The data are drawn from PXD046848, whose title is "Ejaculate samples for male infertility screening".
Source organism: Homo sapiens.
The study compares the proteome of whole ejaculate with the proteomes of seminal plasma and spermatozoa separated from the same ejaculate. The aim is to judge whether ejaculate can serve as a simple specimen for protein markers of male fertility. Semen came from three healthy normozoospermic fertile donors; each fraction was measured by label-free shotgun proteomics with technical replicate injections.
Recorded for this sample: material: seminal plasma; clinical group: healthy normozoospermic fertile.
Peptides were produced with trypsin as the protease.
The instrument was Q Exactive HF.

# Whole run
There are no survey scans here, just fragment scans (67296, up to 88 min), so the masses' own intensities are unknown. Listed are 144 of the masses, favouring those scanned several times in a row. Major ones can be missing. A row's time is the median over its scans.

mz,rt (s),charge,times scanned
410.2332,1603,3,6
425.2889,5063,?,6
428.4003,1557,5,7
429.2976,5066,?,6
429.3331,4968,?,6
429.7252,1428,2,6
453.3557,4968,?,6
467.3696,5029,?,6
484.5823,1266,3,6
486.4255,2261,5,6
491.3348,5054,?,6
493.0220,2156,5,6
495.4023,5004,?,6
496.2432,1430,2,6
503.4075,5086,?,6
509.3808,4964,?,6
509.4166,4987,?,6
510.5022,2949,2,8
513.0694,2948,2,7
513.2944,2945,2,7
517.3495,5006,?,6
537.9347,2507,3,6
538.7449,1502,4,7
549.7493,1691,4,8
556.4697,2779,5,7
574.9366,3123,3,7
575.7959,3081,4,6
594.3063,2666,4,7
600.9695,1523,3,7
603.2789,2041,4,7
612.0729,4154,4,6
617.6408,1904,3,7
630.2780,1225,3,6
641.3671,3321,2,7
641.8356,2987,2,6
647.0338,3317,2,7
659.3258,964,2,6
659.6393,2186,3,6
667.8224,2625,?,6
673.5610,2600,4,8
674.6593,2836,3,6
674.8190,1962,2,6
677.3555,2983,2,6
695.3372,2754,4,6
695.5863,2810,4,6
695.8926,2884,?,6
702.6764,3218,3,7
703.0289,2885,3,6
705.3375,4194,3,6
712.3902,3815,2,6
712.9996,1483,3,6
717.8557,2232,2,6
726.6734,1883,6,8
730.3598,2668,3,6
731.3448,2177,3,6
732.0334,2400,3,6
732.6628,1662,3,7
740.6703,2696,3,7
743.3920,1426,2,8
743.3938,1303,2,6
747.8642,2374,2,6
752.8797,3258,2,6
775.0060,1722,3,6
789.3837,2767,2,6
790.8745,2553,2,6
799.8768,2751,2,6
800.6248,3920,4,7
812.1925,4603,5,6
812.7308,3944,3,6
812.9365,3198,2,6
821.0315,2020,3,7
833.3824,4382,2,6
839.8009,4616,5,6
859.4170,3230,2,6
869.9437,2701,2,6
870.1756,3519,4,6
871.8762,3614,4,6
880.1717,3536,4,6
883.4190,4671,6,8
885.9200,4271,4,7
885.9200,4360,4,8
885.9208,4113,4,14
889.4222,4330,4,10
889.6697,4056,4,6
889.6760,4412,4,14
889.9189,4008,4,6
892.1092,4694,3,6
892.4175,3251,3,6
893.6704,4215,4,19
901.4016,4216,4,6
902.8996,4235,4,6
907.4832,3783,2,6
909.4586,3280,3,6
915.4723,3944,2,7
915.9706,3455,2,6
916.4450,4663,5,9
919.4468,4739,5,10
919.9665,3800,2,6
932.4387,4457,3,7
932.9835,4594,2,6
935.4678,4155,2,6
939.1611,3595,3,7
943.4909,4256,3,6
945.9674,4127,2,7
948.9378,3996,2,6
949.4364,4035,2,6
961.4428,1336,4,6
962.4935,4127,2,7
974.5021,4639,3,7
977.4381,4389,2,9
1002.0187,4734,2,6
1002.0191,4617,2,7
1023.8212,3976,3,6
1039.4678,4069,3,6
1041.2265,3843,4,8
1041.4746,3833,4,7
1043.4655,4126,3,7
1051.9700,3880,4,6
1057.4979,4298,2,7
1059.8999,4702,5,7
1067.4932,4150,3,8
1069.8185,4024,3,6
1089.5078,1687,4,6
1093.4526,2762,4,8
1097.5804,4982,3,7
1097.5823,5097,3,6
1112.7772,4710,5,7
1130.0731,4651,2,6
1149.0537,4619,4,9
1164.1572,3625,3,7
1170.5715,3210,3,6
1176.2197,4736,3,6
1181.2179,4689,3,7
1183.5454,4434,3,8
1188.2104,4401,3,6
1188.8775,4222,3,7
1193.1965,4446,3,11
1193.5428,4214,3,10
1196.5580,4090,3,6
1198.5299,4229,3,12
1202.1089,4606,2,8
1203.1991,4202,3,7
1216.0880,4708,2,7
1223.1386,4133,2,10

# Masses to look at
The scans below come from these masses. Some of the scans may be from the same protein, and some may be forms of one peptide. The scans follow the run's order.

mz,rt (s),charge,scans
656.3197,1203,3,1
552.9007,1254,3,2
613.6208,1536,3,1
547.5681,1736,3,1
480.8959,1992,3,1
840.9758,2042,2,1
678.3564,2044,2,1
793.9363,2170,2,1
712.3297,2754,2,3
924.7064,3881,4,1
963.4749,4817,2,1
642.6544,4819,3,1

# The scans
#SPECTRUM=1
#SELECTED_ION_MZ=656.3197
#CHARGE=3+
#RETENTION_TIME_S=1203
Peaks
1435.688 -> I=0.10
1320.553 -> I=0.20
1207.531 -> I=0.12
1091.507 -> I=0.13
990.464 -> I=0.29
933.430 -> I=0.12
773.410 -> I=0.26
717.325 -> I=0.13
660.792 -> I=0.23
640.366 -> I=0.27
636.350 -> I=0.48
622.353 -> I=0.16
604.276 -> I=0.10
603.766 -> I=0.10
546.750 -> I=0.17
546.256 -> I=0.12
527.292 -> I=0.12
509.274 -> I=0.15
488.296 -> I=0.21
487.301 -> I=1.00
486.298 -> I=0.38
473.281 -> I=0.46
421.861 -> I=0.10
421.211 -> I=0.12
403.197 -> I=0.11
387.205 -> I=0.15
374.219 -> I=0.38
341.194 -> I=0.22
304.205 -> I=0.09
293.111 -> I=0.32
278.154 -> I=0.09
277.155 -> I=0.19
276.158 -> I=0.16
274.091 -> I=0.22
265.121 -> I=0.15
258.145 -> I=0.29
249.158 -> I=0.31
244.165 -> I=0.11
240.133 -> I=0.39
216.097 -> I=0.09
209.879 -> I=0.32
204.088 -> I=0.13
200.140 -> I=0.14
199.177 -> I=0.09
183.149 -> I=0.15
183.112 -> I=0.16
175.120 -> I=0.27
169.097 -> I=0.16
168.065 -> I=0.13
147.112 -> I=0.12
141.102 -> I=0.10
Interpreted peaks: 175.120: y1; 240.133: b2-18; 258.145: b2; 374.219: y4; 387.205: y7^2; 403.197: b3-18; 421.211: b3; 473.281: y5; 546.256: y10^2; 603.766: y11^2; 636.350: y6; 660.792: y12^2; 717.325: y13^2; 773.410: y7; 933.430: y8; 990.464: y9; 1091.507: y10; 1320.553: y12
Best match: KEYILNDTGC(+57.02)HYVGAAR
Chance of being right: 0.98
Source protein: Protein-glutamine gamma-glutamyltransferase 4 (TGM4, P49221)

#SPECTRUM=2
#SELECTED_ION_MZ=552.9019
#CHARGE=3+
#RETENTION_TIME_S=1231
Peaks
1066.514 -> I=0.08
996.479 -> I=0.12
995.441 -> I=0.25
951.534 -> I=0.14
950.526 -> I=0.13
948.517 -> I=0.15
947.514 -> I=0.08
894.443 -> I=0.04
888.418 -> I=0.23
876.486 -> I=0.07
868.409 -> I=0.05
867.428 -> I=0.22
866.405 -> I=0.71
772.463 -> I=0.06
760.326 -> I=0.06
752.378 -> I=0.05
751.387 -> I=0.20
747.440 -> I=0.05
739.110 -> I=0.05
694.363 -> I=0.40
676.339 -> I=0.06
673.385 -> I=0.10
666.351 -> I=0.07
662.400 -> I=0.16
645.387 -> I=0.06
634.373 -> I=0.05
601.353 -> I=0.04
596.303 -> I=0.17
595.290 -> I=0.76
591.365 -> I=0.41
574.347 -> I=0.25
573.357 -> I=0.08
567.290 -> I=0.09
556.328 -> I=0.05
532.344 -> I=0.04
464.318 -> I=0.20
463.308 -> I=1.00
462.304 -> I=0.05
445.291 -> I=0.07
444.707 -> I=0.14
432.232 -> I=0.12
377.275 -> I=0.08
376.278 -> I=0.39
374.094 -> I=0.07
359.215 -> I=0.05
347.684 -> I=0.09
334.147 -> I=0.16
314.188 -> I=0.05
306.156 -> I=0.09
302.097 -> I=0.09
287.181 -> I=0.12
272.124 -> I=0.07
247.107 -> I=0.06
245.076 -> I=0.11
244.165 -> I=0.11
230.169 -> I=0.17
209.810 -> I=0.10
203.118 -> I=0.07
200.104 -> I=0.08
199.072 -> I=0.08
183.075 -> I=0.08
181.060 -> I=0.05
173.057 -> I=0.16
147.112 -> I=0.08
Interpreted peaks: 147.112: y1; 245.076: b2; 444.707: y7^2; 676.339: y5; 888.418: y7
Best match: EDM(+15.99)VFMPDEDERK
Chance of being right: 0.50
Next best: EDMVFM(+15.99)PDEDERK (prob. 0.30); other (prob. 0.20)
Source protein: Protein-glutamine gamma-glutamyltransferase 4 (TGM4, P49221)

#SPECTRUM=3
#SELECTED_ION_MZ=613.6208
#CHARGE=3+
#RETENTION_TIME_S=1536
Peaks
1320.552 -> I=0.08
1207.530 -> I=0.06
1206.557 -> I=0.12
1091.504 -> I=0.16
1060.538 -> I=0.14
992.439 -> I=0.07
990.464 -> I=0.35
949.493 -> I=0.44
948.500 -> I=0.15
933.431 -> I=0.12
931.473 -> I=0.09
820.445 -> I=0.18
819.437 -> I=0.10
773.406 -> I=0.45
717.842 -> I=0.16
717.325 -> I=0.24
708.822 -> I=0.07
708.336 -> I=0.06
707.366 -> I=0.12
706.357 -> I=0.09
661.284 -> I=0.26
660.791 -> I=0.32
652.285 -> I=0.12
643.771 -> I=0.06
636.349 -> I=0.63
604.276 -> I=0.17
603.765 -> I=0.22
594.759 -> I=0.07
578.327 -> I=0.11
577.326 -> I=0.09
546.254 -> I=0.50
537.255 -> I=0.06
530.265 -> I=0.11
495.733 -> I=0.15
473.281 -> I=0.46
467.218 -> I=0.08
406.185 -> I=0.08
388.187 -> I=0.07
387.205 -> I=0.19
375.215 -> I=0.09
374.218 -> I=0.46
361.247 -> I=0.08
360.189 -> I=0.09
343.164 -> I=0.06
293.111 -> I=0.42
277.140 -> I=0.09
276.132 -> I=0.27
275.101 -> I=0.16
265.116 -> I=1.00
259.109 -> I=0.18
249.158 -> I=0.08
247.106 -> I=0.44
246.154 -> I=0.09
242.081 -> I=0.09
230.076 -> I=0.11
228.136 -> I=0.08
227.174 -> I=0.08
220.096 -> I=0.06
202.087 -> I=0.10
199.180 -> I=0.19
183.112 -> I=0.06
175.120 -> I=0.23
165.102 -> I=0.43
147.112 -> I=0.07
Compared with scan 1, this peptide measures about 128.10 Da lighter. Recurring here: that scan's y8, y9, y10, y10^2, y11^2, y12, y12^2 and y13^2. Shifted by that mass: that scan's b3 to 293.111 (b2 here).
Interpreted peaks: 175.120: y1; 199.180: internal IL-28; 227.174: internal IL; 228.136: internal LN; 230.076: internal ND; 246.154: y2; 265.116: a2; 275.101: b2-18; 293.111: b2; 374.218: y4; 387.205: y7^2; 388.187: b3-18; 467.218: y8^2; 473.281: y5; 495.733: y9^2; 537.255: y10-18^2; 546.254: y10^2; 594.759: y11-18^2; 603.765: y11^2; 636.349: y6; 652.285: y12-17^2; 660.791: y12^2; 708.336: y13-18^2; 708.822: y13-17^2; 717.325: y13^2; 773.406: y7; 933.431: y8; 990.464: y9; 1091.504: y10; 1320.552: y12
Best match: EYILNDTGC(+57.02)HYVGAAR
Chance of being right: 0.99
Source protein: Protein-glutamine gamma-glutamyltransferase 4 (TGM4, P49221)

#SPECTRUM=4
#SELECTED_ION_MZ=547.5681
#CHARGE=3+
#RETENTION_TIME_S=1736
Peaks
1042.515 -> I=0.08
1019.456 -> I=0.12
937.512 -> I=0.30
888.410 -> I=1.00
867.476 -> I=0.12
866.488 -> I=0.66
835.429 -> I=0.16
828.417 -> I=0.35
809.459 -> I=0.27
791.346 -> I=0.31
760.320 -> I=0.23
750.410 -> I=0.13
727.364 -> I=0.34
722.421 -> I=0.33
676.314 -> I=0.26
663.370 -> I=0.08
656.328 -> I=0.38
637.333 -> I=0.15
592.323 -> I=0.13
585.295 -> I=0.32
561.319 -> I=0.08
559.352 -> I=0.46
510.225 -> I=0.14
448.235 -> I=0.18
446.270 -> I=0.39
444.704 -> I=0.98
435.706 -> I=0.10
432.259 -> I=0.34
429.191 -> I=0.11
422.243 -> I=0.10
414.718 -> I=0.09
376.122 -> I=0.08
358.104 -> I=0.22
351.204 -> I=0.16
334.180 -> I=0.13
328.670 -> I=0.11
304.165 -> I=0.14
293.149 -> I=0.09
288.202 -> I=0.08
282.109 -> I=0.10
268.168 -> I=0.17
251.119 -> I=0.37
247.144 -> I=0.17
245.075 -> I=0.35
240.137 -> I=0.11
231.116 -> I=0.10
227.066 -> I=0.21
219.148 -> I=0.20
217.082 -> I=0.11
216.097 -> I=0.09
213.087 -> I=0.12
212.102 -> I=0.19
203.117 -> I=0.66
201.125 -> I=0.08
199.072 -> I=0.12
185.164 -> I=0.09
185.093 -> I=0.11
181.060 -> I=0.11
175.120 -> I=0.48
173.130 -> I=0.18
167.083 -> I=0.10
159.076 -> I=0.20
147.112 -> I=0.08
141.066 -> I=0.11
Interpreted peaks: 147.112: y1; 217.082: a2; 227.066: b2-18; 245.075: b2; 358.104: b3-18; 376.122: b3; 432.259: y3; 435.706: y7-18^2; 444.704: y7^2; 510.225: y8^2; 676.314: y5; 791.346: y6; 888.410: y7; 1019.456: y8
Best match: EDMVFMPDEDERK
Chance of being right: 0.99
Source protein: Protein-glutamine gamma-glutamyltransferase 4 (TGM4, P49221)
Apparently also in the isolation window: ASAGSYISALR, 2+, precursor 548.29. Ions: 159.076: b2; 175.120: y1; 288.202: y2; 446.270: y4; 559.352: y5; 722.421: y6; 937.512: y9

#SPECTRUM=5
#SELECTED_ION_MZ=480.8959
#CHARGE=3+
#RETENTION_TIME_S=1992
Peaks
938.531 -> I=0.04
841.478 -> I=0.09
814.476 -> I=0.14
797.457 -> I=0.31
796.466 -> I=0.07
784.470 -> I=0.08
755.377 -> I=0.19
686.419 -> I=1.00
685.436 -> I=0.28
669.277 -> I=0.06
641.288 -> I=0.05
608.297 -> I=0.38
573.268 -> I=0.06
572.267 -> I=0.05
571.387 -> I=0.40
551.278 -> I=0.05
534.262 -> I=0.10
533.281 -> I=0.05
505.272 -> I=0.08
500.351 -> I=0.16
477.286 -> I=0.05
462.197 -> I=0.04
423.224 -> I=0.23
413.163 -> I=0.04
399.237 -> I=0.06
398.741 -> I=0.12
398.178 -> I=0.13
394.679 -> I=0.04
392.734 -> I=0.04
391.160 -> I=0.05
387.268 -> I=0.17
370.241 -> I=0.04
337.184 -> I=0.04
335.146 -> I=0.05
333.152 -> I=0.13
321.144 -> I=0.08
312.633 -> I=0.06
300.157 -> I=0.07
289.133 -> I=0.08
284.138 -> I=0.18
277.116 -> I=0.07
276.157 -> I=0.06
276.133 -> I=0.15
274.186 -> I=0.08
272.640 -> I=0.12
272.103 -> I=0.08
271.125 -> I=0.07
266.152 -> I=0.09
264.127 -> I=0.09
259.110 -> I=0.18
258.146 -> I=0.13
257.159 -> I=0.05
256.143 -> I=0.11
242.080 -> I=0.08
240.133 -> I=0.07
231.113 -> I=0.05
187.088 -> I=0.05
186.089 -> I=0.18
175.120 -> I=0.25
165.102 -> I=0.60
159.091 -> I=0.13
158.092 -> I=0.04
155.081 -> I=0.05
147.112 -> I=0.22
Interpreted peaks: 147.112: y1; 159.091: W immonium; 258.146: y2-18; 271.125: b2-18; 272.103: b2-17; 276.157: y2; 289.133: b2; 335.146: b5-17^2; 423.224: y3; 462.197: internal GQFE; 533.281: y4-18; 534.262: y4-17; 551.278: y4; 572.267: b4; 608.297: y5; 669.277: b5-17; 755.377: y6
Best match: C(+57.02)KPWNFGQFEK
Chance of being right: 0.99
Source protein: Protein-glutamine gamma-glutamyltransferase 4 (TGM4, P49221)

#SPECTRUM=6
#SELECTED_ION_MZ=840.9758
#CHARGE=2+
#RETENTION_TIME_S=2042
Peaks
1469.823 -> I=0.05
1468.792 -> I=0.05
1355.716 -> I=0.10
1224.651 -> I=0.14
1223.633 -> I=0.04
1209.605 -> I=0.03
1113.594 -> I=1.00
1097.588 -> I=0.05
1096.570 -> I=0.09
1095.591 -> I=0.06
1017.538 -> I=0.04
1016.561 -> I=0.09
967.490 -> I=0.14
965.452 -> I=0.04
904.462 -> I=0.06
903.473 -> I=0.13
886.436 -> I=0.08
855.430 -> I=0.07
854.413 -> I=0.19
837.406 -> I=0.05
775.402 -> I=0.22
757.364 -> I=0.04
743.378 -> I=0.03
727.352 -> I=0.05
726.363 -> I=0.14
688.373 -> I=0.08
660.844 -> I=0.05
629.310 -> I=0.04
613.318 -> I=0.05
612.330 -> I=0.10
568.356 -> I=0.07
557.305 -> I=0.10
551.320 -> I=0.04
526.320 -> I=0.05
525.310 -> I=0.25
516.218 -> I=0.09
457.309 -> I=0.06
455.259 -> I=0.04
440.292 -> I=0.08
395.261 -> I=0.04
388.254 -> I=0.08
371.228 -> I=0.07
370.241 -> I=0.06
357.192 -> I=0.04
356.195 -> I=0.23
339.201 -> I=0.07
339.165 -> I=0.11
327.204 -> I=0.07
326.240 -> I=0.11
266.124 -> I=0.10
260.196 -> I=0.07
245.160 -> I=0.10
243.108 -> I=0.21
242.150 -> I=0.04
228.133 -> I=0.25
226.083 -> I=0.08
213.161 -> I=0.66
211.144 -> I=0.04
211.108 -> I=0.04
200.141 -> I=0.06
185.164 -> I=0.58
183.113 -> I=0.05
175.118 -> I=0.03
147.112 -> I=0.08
Interpreted peaks: 147.112: y1; 185.164: a2; 200.141: internal LN-28; 211.144: internal PL; 213.161: b2; 228.133: internal LN; 242.150: internal LQ; 243.108: internal NQ; 260.196: y2; 266.124: internal HQ; 326.240: b3; 327.204: internal VLN; 339.201: internal QPL; 370.241: y3-18; 371.228: y3-17; 388.254: y3; 440.292: b4; 455.259: internal VLNQ; 516.218: internal QSYH; 525.310: y4; 551.320: b5-17; 557.305: y9^2; 568.356: b5; 612.330: y10-18^2; 688.373: y5; 775.402: y6; 886.436: y7-17; 903.473: y7; 1016.561: y8; 1095.591: y9-18; 1096.570: y9-17; 1113.594: y9; 1223.633: y10-18; 1224.651: y10-17; 1355.716: y11; 1468.792: y12
Best match: LVLNQPLQSYHQLK
Chance of being right: 0.99
Source protein: Protein-glutamine gamma-glutamyltransferase 4 (TGM4, P49221)

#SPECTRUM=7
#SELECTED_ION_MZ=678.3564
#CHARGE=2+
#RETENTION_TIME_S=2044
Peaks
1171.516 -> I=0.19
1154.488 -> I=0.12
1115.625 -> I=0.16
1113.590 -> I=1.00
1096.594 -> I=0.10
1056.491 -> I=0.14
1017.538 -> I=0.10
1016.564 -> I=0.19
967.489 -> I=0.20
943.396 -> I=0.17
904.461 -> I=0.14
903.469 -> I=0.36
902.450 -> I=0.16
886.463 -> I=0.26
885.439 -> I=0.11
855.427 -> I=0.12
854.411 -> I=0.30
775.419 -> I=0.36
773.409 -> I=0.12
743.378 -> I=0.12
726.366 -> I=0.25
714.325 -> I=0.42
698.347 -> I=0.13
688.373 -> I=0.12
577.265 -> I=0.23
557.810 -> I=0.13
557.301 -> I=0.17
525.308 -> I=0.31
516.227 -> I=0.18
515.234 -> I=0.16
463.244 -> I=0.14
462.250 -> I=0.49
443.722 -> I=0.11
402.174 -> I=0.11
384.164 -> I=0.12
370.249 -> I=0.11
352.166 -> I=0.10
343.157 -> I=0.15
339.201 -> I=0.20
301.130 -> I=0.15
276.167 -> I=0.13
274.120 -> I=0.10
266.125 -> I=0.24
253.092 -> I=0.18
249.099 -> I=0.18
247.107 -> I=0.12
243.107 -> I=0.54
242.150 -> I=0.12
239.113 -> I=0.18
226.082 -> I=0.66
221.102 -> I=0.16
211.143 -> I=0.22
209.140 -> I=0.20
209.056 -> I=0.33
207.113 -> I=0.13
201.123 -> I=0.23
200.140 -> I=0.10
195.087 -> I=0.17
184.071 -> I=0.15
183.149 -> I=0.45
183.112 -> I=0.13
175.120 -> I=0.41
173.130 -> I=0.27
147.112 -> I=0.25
Against scan 6, this peptide measures about 325.24 Da lighter. Recurring here: that scan's y1, y4, y5, y6, y7, y8, y9 and y9^2.
Interpreted peaks: 147.112: y1; 226.082: b2-17; 243.107: b2; 339.201: internal QPL; 443.722: y7-17^2; 525.308: y4; 557.301: y9^2; 688.373: y5; 775.419: y6; 885.439: y7-18; 903.469: y7; 1016.564: y8; 1096.594: y9-17; 1113.590: y9
Best match: NQPLQSYHQLK
Chance of being right: 0.99
Source protein: Protein-glutamine gamma-glutamyltransferase 4 (TGM4, P49221)

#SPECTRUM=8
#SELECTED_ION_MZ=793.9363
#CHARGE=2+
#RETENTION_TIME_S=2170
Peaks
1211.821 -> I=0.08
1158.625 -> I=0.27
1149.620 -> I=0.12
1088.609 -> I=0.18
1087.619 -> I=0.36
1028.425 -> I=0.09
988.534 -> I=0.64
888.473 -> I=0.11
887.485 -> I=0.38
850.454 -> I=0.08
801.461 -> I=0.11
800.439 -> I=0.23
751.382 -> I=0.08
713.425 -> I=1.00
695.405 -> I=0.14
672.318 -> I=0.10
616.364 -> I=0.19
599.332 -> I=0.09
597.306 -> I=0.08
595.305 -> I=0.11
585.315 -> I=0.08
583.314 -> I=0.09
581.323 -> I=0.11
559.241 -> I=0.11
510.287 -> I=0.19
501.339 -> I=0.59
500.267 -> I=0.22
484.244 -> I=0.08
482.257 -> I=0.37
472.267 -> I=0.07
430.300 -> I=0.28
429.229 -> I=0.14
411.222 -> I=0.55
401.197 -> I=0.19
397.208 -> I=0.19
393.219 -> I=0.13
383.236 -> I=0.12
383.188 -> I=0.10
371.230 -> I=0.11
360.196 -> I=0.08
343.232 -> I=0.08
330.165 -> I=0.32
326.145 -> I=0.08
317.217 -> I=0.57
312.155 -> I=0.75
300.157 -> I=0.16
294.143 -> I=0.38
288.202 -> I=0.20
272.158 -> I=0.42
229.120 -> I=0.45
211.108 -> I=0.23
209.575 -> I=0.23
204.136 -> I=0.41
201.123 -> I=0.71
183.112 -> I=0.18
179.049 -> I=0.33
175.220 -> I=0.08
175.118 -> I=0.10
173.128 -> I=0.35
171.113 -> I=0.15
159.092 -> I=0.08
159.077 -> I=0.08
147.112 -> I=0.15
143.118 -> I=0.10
Interpreted peaks: 143.118: internal VA-28; 147.112: y1; 171.113: internal VA; 201.123: a2; 204.136: y2; 211.108: b2-18; 229.120: b2; 272.158: internal TVA; 300.157: internal N(+0.98)AI; 312.155: b3-18; 317.217: y3; 330.165: b3; 371.230: internal VTVA; 397.208: internal PN(+0.98)AI; 411.222: b4-18; 429.229: b4; 430.300: y4; 482.257: b5-18; 500.267: b5; 501.339: y5; 510.287: internal PN(+0.98)AIL; 581.323: b6-18; 599.332: b6; 616.364: y6; 713.425: y7; 800.439: y8; 887.485: y9; 988.534: y10; 1087.619: y11; 1158.625: y12
Best match: EVTVAVTSSPN(+0.98)AILGK
Chance of being right: 0.99
Source protein: Protein-glutamine gamma-glutamyltransferase 4 (TGM4, P49221)

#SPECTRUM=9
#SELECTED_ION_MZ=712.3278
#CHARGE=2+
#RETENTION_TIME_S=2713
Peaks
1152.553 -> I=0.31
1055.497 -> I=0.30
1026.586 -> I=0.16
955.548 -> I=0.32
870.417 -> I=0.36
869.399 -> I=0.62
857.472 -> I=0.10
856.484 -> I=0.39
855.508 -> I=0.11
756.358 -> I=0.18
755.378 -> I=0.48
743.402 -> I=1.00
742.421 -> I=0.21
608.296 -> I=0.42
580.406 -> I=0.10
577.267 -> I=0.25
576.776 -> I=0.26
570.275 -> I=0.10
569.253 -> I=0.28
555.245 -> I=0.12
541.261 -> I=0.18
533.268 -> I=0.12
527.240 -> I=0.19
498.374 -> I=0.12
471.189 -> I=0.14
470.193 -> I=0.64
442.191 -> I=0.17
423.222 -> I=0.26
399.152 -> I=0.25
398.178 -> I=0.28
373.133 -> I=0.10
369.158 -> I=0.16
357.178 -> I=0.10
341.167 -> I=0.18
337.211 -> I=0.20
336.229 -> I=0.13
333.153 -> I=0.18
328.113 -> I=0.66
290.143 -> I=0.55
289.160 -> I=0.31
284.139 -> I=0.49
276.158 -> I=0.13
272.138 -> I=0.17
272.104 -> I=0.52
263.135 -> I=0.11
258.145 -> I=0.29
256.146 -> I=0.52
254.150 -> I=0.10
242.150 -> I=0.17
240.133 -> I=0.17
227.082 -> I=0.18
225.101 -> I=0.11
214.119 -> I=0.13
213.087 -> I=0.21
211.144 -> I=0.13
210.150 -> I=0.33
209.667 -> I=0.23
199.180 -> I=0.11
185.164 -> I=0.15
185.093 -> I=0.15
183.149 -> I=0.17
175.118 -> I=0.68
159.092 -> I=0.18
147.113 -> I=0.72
Compared with scan 5, this peptide measures about 17.02 Da lighter. Recurring here: that scan's y1, y2, y3, y5 and y6. Moved by the same mass: scan 5's b2 to 272.104, b4 to 555.245.
Interpreted peaks: 147.113: y1; 159.092: W immonium; 258.145: y2-18; 272.104: b2; 276.158: y2; 333.153: internal FGQ; 341.167: a3; 369.158: b3; 398.178: internal PWN; 423.222: y3; 527.240: a4; 533.268: y4-18; 555.245: b4; 576.776: y9^2; 608.296: y5; 755.378: y6; 869.399: y7; 1055.497: y8; 1152.553: y9
Best match: C(+39.99)KPWNFGQFEK
Chance of being right: 0.75
Next best: other (prob. 0.25)
Source protein: Protein-glutamine gamma-glutamyltransferase 4 (TGM4, P49221), if the peptide is right

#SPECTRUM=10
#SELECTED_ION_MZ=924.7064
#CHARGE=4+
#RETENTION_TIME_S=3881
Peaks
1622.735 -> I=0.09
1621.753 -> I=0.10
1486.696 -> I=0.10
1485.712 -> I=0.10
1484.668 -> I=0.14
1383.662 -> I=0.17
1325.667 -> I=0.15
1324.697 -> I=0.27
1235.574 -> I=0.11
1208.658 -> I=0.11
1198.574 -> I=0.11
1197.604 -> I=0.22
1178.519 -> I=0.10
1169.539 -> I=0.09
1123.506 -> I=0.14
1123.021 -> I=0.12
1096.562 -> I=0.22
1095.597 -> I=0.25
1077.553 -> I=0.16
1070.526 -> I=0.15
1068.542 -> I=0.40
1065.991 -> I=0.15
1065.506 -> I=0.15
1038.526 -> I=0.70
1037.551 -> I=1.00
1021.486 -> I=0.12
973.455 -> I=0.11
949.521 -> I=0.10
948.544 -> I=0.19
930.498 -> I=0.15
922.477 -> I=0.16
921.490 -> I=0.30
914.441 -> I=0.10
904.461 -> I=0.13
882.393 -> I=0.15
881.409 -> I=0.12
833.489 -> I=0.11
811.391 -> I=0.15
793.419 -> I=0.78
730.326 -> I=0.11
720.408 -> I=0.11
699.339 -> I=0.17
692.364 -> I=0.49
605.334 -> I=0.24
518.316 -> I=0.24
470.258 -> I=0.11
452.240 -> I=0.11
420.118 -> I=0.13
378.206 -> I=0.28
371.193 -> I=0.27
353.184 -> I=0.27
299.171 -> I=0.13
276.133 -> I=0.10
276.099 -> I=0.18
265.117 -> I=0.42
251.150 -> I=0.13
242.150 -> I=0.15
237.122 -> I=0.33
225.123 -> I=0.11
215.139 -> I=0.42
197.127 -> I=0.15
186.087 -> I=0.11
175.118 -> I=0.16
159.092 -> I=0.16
Interpreted peaks: 159.092: W immonium; 175.118: y1; 186.087: internal NA; 197.127: internal PV; 215.139: a2; 225.123: b2-18; 242.150: internal LQ; 251.150: internal LH; 276.133: internal FQ; 353.184: b3-18; 371.193: b3; 452.240: y8-18^2; 470.258: b4; 518.316: y4; 605.334: y5; 692.364: y6; 720.408: b6; 793.419: y7; 811.391: y13^2; 833.489: b7; 904.461: y8-17; 914.441: y15-18^2; 921.490: y8; 930.498: b8-18; 1065.506: y18^2; 1068.542: y9; 1077.553: b9-18; 1095.597: b9; 1123.021: y19^2; 1178.519: y20-17^2; 1197.604: y10; 1208.658: b10; 1235.574: y21-17^2; 1383.662: y11; 1621.753: y13
Best match: ELQVLHIDFLNQDNAVSHHTWEFQTSSPVFR via the M+1 peak
Chance of being right: 0.80
Next best: ELQVLHIDFLN(+0.98)QDNAVSHHTWEFQTSSPVFR (prob. 0.05); other (prob. 0.15)
Source protein: Protein-glutamine gamma-glutamyltransferase 4 (TGM4, P49221)

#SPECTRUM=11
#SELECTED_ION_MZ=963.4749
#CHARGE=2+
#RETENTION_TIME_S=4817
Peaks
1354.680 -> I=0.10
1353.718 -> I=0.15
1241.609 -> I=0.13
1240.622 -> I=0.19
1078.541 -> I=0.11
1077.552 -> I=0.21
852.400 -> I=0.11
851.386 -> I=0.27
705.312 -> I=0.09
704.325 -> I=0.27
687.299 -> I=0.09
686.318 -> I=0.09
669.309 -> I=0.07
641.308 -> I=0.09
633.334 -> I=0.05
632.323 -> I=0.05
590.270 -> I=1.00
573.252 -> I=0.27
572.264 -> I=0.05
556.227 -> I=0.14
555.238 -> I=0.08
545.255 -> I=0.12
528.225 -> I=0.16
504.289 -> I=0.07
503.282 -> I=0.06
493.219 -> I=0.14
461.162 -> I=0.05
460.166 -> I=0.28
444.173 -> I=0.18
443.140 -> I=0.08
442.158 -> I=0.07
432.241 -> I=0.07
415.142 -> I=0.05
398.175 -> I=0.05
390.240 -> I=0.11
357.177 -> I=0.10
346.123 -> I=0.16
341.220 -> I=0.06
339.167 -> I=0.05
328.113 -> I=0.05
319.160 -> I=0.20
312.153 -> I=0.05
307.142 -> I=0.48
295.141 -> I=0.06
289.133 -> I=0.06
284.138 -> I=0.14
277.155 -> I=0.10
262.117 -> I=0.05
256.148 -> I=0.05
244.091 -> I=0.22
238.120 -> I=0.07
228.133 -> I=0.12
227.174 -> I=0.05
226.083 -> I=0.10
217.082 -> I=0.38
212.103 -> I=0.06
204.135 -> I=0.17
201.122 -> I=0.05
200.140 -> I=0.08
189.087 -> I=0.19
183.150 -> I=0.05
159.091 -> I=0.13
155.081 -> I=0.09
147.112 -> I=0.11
Interpreted peaks: 147.112: y1; 159.091: W immonium; 189.087: a2; 200.140: internal NI-28; 212.103: internal NP; 217.082: b2; 226.083: internal EN-18; 227.174: internal IL; 228.133: internal NI; 244.091: internal EN; 262.117: internal FN; 277.155: internal LY; 284.138: internal PW; 289.133: y2-18; 307.142: y2; 328.113: b3-18; 339.167: internal ENI-18; 341.220: internal NIL; 346.123: b3; 357.177: internal ENI; 390.240: internal ILY; 442.158: b4-18; 443.140: b4-17; 460.166: b4; 493.219: y3; 545.255: a5; 555.238: b5-18; 556.227: b5-17; 572.264: y4-18; 573.252: b5; 590.270: y4; 669.309: b6-17; 687.299: y5-17; 704.325: y5; 851.386: y6; 1077.552: y8; 1240.622: y9; 1353.718: y10
Best match: SEENILYLLFNPWC(+57.02)K
Chance of being right: 0.99
Source protein: Protein-glutamine gamma-glutamyltransferase 4 (TGM4, P49221)

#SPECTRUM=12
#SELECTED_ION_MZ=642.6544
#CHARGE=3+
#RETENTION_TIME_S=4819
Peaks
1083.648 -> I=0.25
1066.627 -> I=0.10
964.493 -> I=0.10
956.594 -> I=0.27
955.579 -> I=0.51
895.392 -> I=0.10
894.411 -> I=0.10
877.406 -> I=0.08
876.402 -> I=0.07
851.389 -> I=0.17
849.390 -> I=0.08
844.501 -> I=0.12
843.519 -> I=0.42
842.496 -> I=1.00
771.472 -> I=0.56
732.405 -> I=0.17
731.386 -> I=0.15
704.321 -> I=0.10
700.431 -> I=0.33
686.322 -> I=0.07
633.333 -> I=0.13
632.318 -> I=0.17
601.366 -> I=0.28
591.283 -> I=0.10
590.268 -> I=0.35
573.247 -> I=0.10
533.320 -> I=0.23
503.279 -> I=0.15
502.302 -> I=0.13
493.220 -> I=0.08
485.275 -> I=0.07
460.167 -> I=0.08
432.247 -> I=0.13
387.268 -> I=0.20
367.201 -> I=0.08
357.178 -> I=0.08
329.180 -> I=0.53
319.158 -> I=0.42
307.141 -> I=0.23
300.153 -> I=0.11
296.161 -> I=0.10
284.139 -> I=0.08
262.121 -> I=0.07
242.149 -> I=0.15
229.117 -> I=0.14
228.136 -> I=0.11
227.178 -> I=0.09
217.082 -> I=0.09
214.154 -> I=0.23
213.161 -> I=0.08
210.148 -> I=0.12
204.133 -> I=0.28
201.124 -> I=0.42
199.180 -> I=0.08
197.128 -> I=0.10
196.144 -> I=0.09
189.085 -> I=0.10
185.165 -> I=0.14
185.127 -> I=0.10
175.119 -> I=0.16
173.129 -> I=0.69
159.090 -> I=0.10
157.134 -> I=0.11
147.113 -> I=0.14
Same neutral mass as scan 11, at another charge and at about the same time. The peaks in common include scan 11's b4, b5, y1, y2, y3, y4, y5 and y6.
Interpreted peaks: 147.113: y1; 159.090: W immonium; 189.085: a2; 217.082: b2; 307.141: y2; 460.167: b4; 493.220: y3; 573.247: b5; 590.268: y4; 686.322: b6; 704.321: y5; 849.390: b7; 851.389: y6
Best match: SEENILYLLFNPWC(+57.02)K
Chance of being right: 0.90
Source protein: Protein-glutamine gamma-glutamyltransferase 4 (TGM4, P49221)
Apparently also in the isolation window: TVQIAAVVDVIR, 2+, precursor 642.39. Ions: 175.119: y1; 201.124: b2; 329.180: b3; 387.268: y3; 601.366: y5; 700.431: y6; 771.472: y7; 1083.648: y10

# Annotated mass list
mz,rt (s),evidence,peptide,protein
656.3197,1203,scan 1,KEYILNDTGC(+57.02)HYVGAAR,TGM4
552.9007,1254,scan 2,EDM(+15.99)VFMPDEDERK (site uncertain),TGM4
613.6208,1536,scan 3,EYILNDTGC(+57.02)HYVGAAR,TGM4
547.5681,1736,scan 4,EDMVFMPDEDERK,TGM4
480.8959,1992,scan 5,C(+57.02)KPWNFGQFEK,TGM4
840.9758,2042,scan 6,LVLNQPLQSYHQLK,TGM4
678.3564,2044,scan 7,NQPLQSYHQLK,TGM4
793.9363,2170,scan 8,EVTVAVTSSPN(+0.98)AILGK,TGM4
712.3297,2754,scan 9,C(+39.99)KPWNFGQFEK (uncertain),"TGM4, if the peptide is right"
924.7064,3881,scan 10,ELQVLHIDFLNQDNAVSHHTWEFQTSSPVFR via the M+1 peak (modification uncertain),TGM4
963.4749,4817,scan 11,SEENILYLLFNPWC(+57.02)K,TGM4
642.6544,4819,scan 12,SEENILYLLFNPWC(+57.02)K,TGM4

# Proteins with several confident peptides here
- Scans 1, 2, 3, 4, 5, 6, 7, 8, 10, 11 and 12: 9 peptides of Protein-glutamine gamma-glutamyltransferase 4 (TGM4, P49221). These scans cover residues 7-37, 46-59, 100-115, 129-172 and 176-186 of its 684 residues. Scan 9 may belong here too.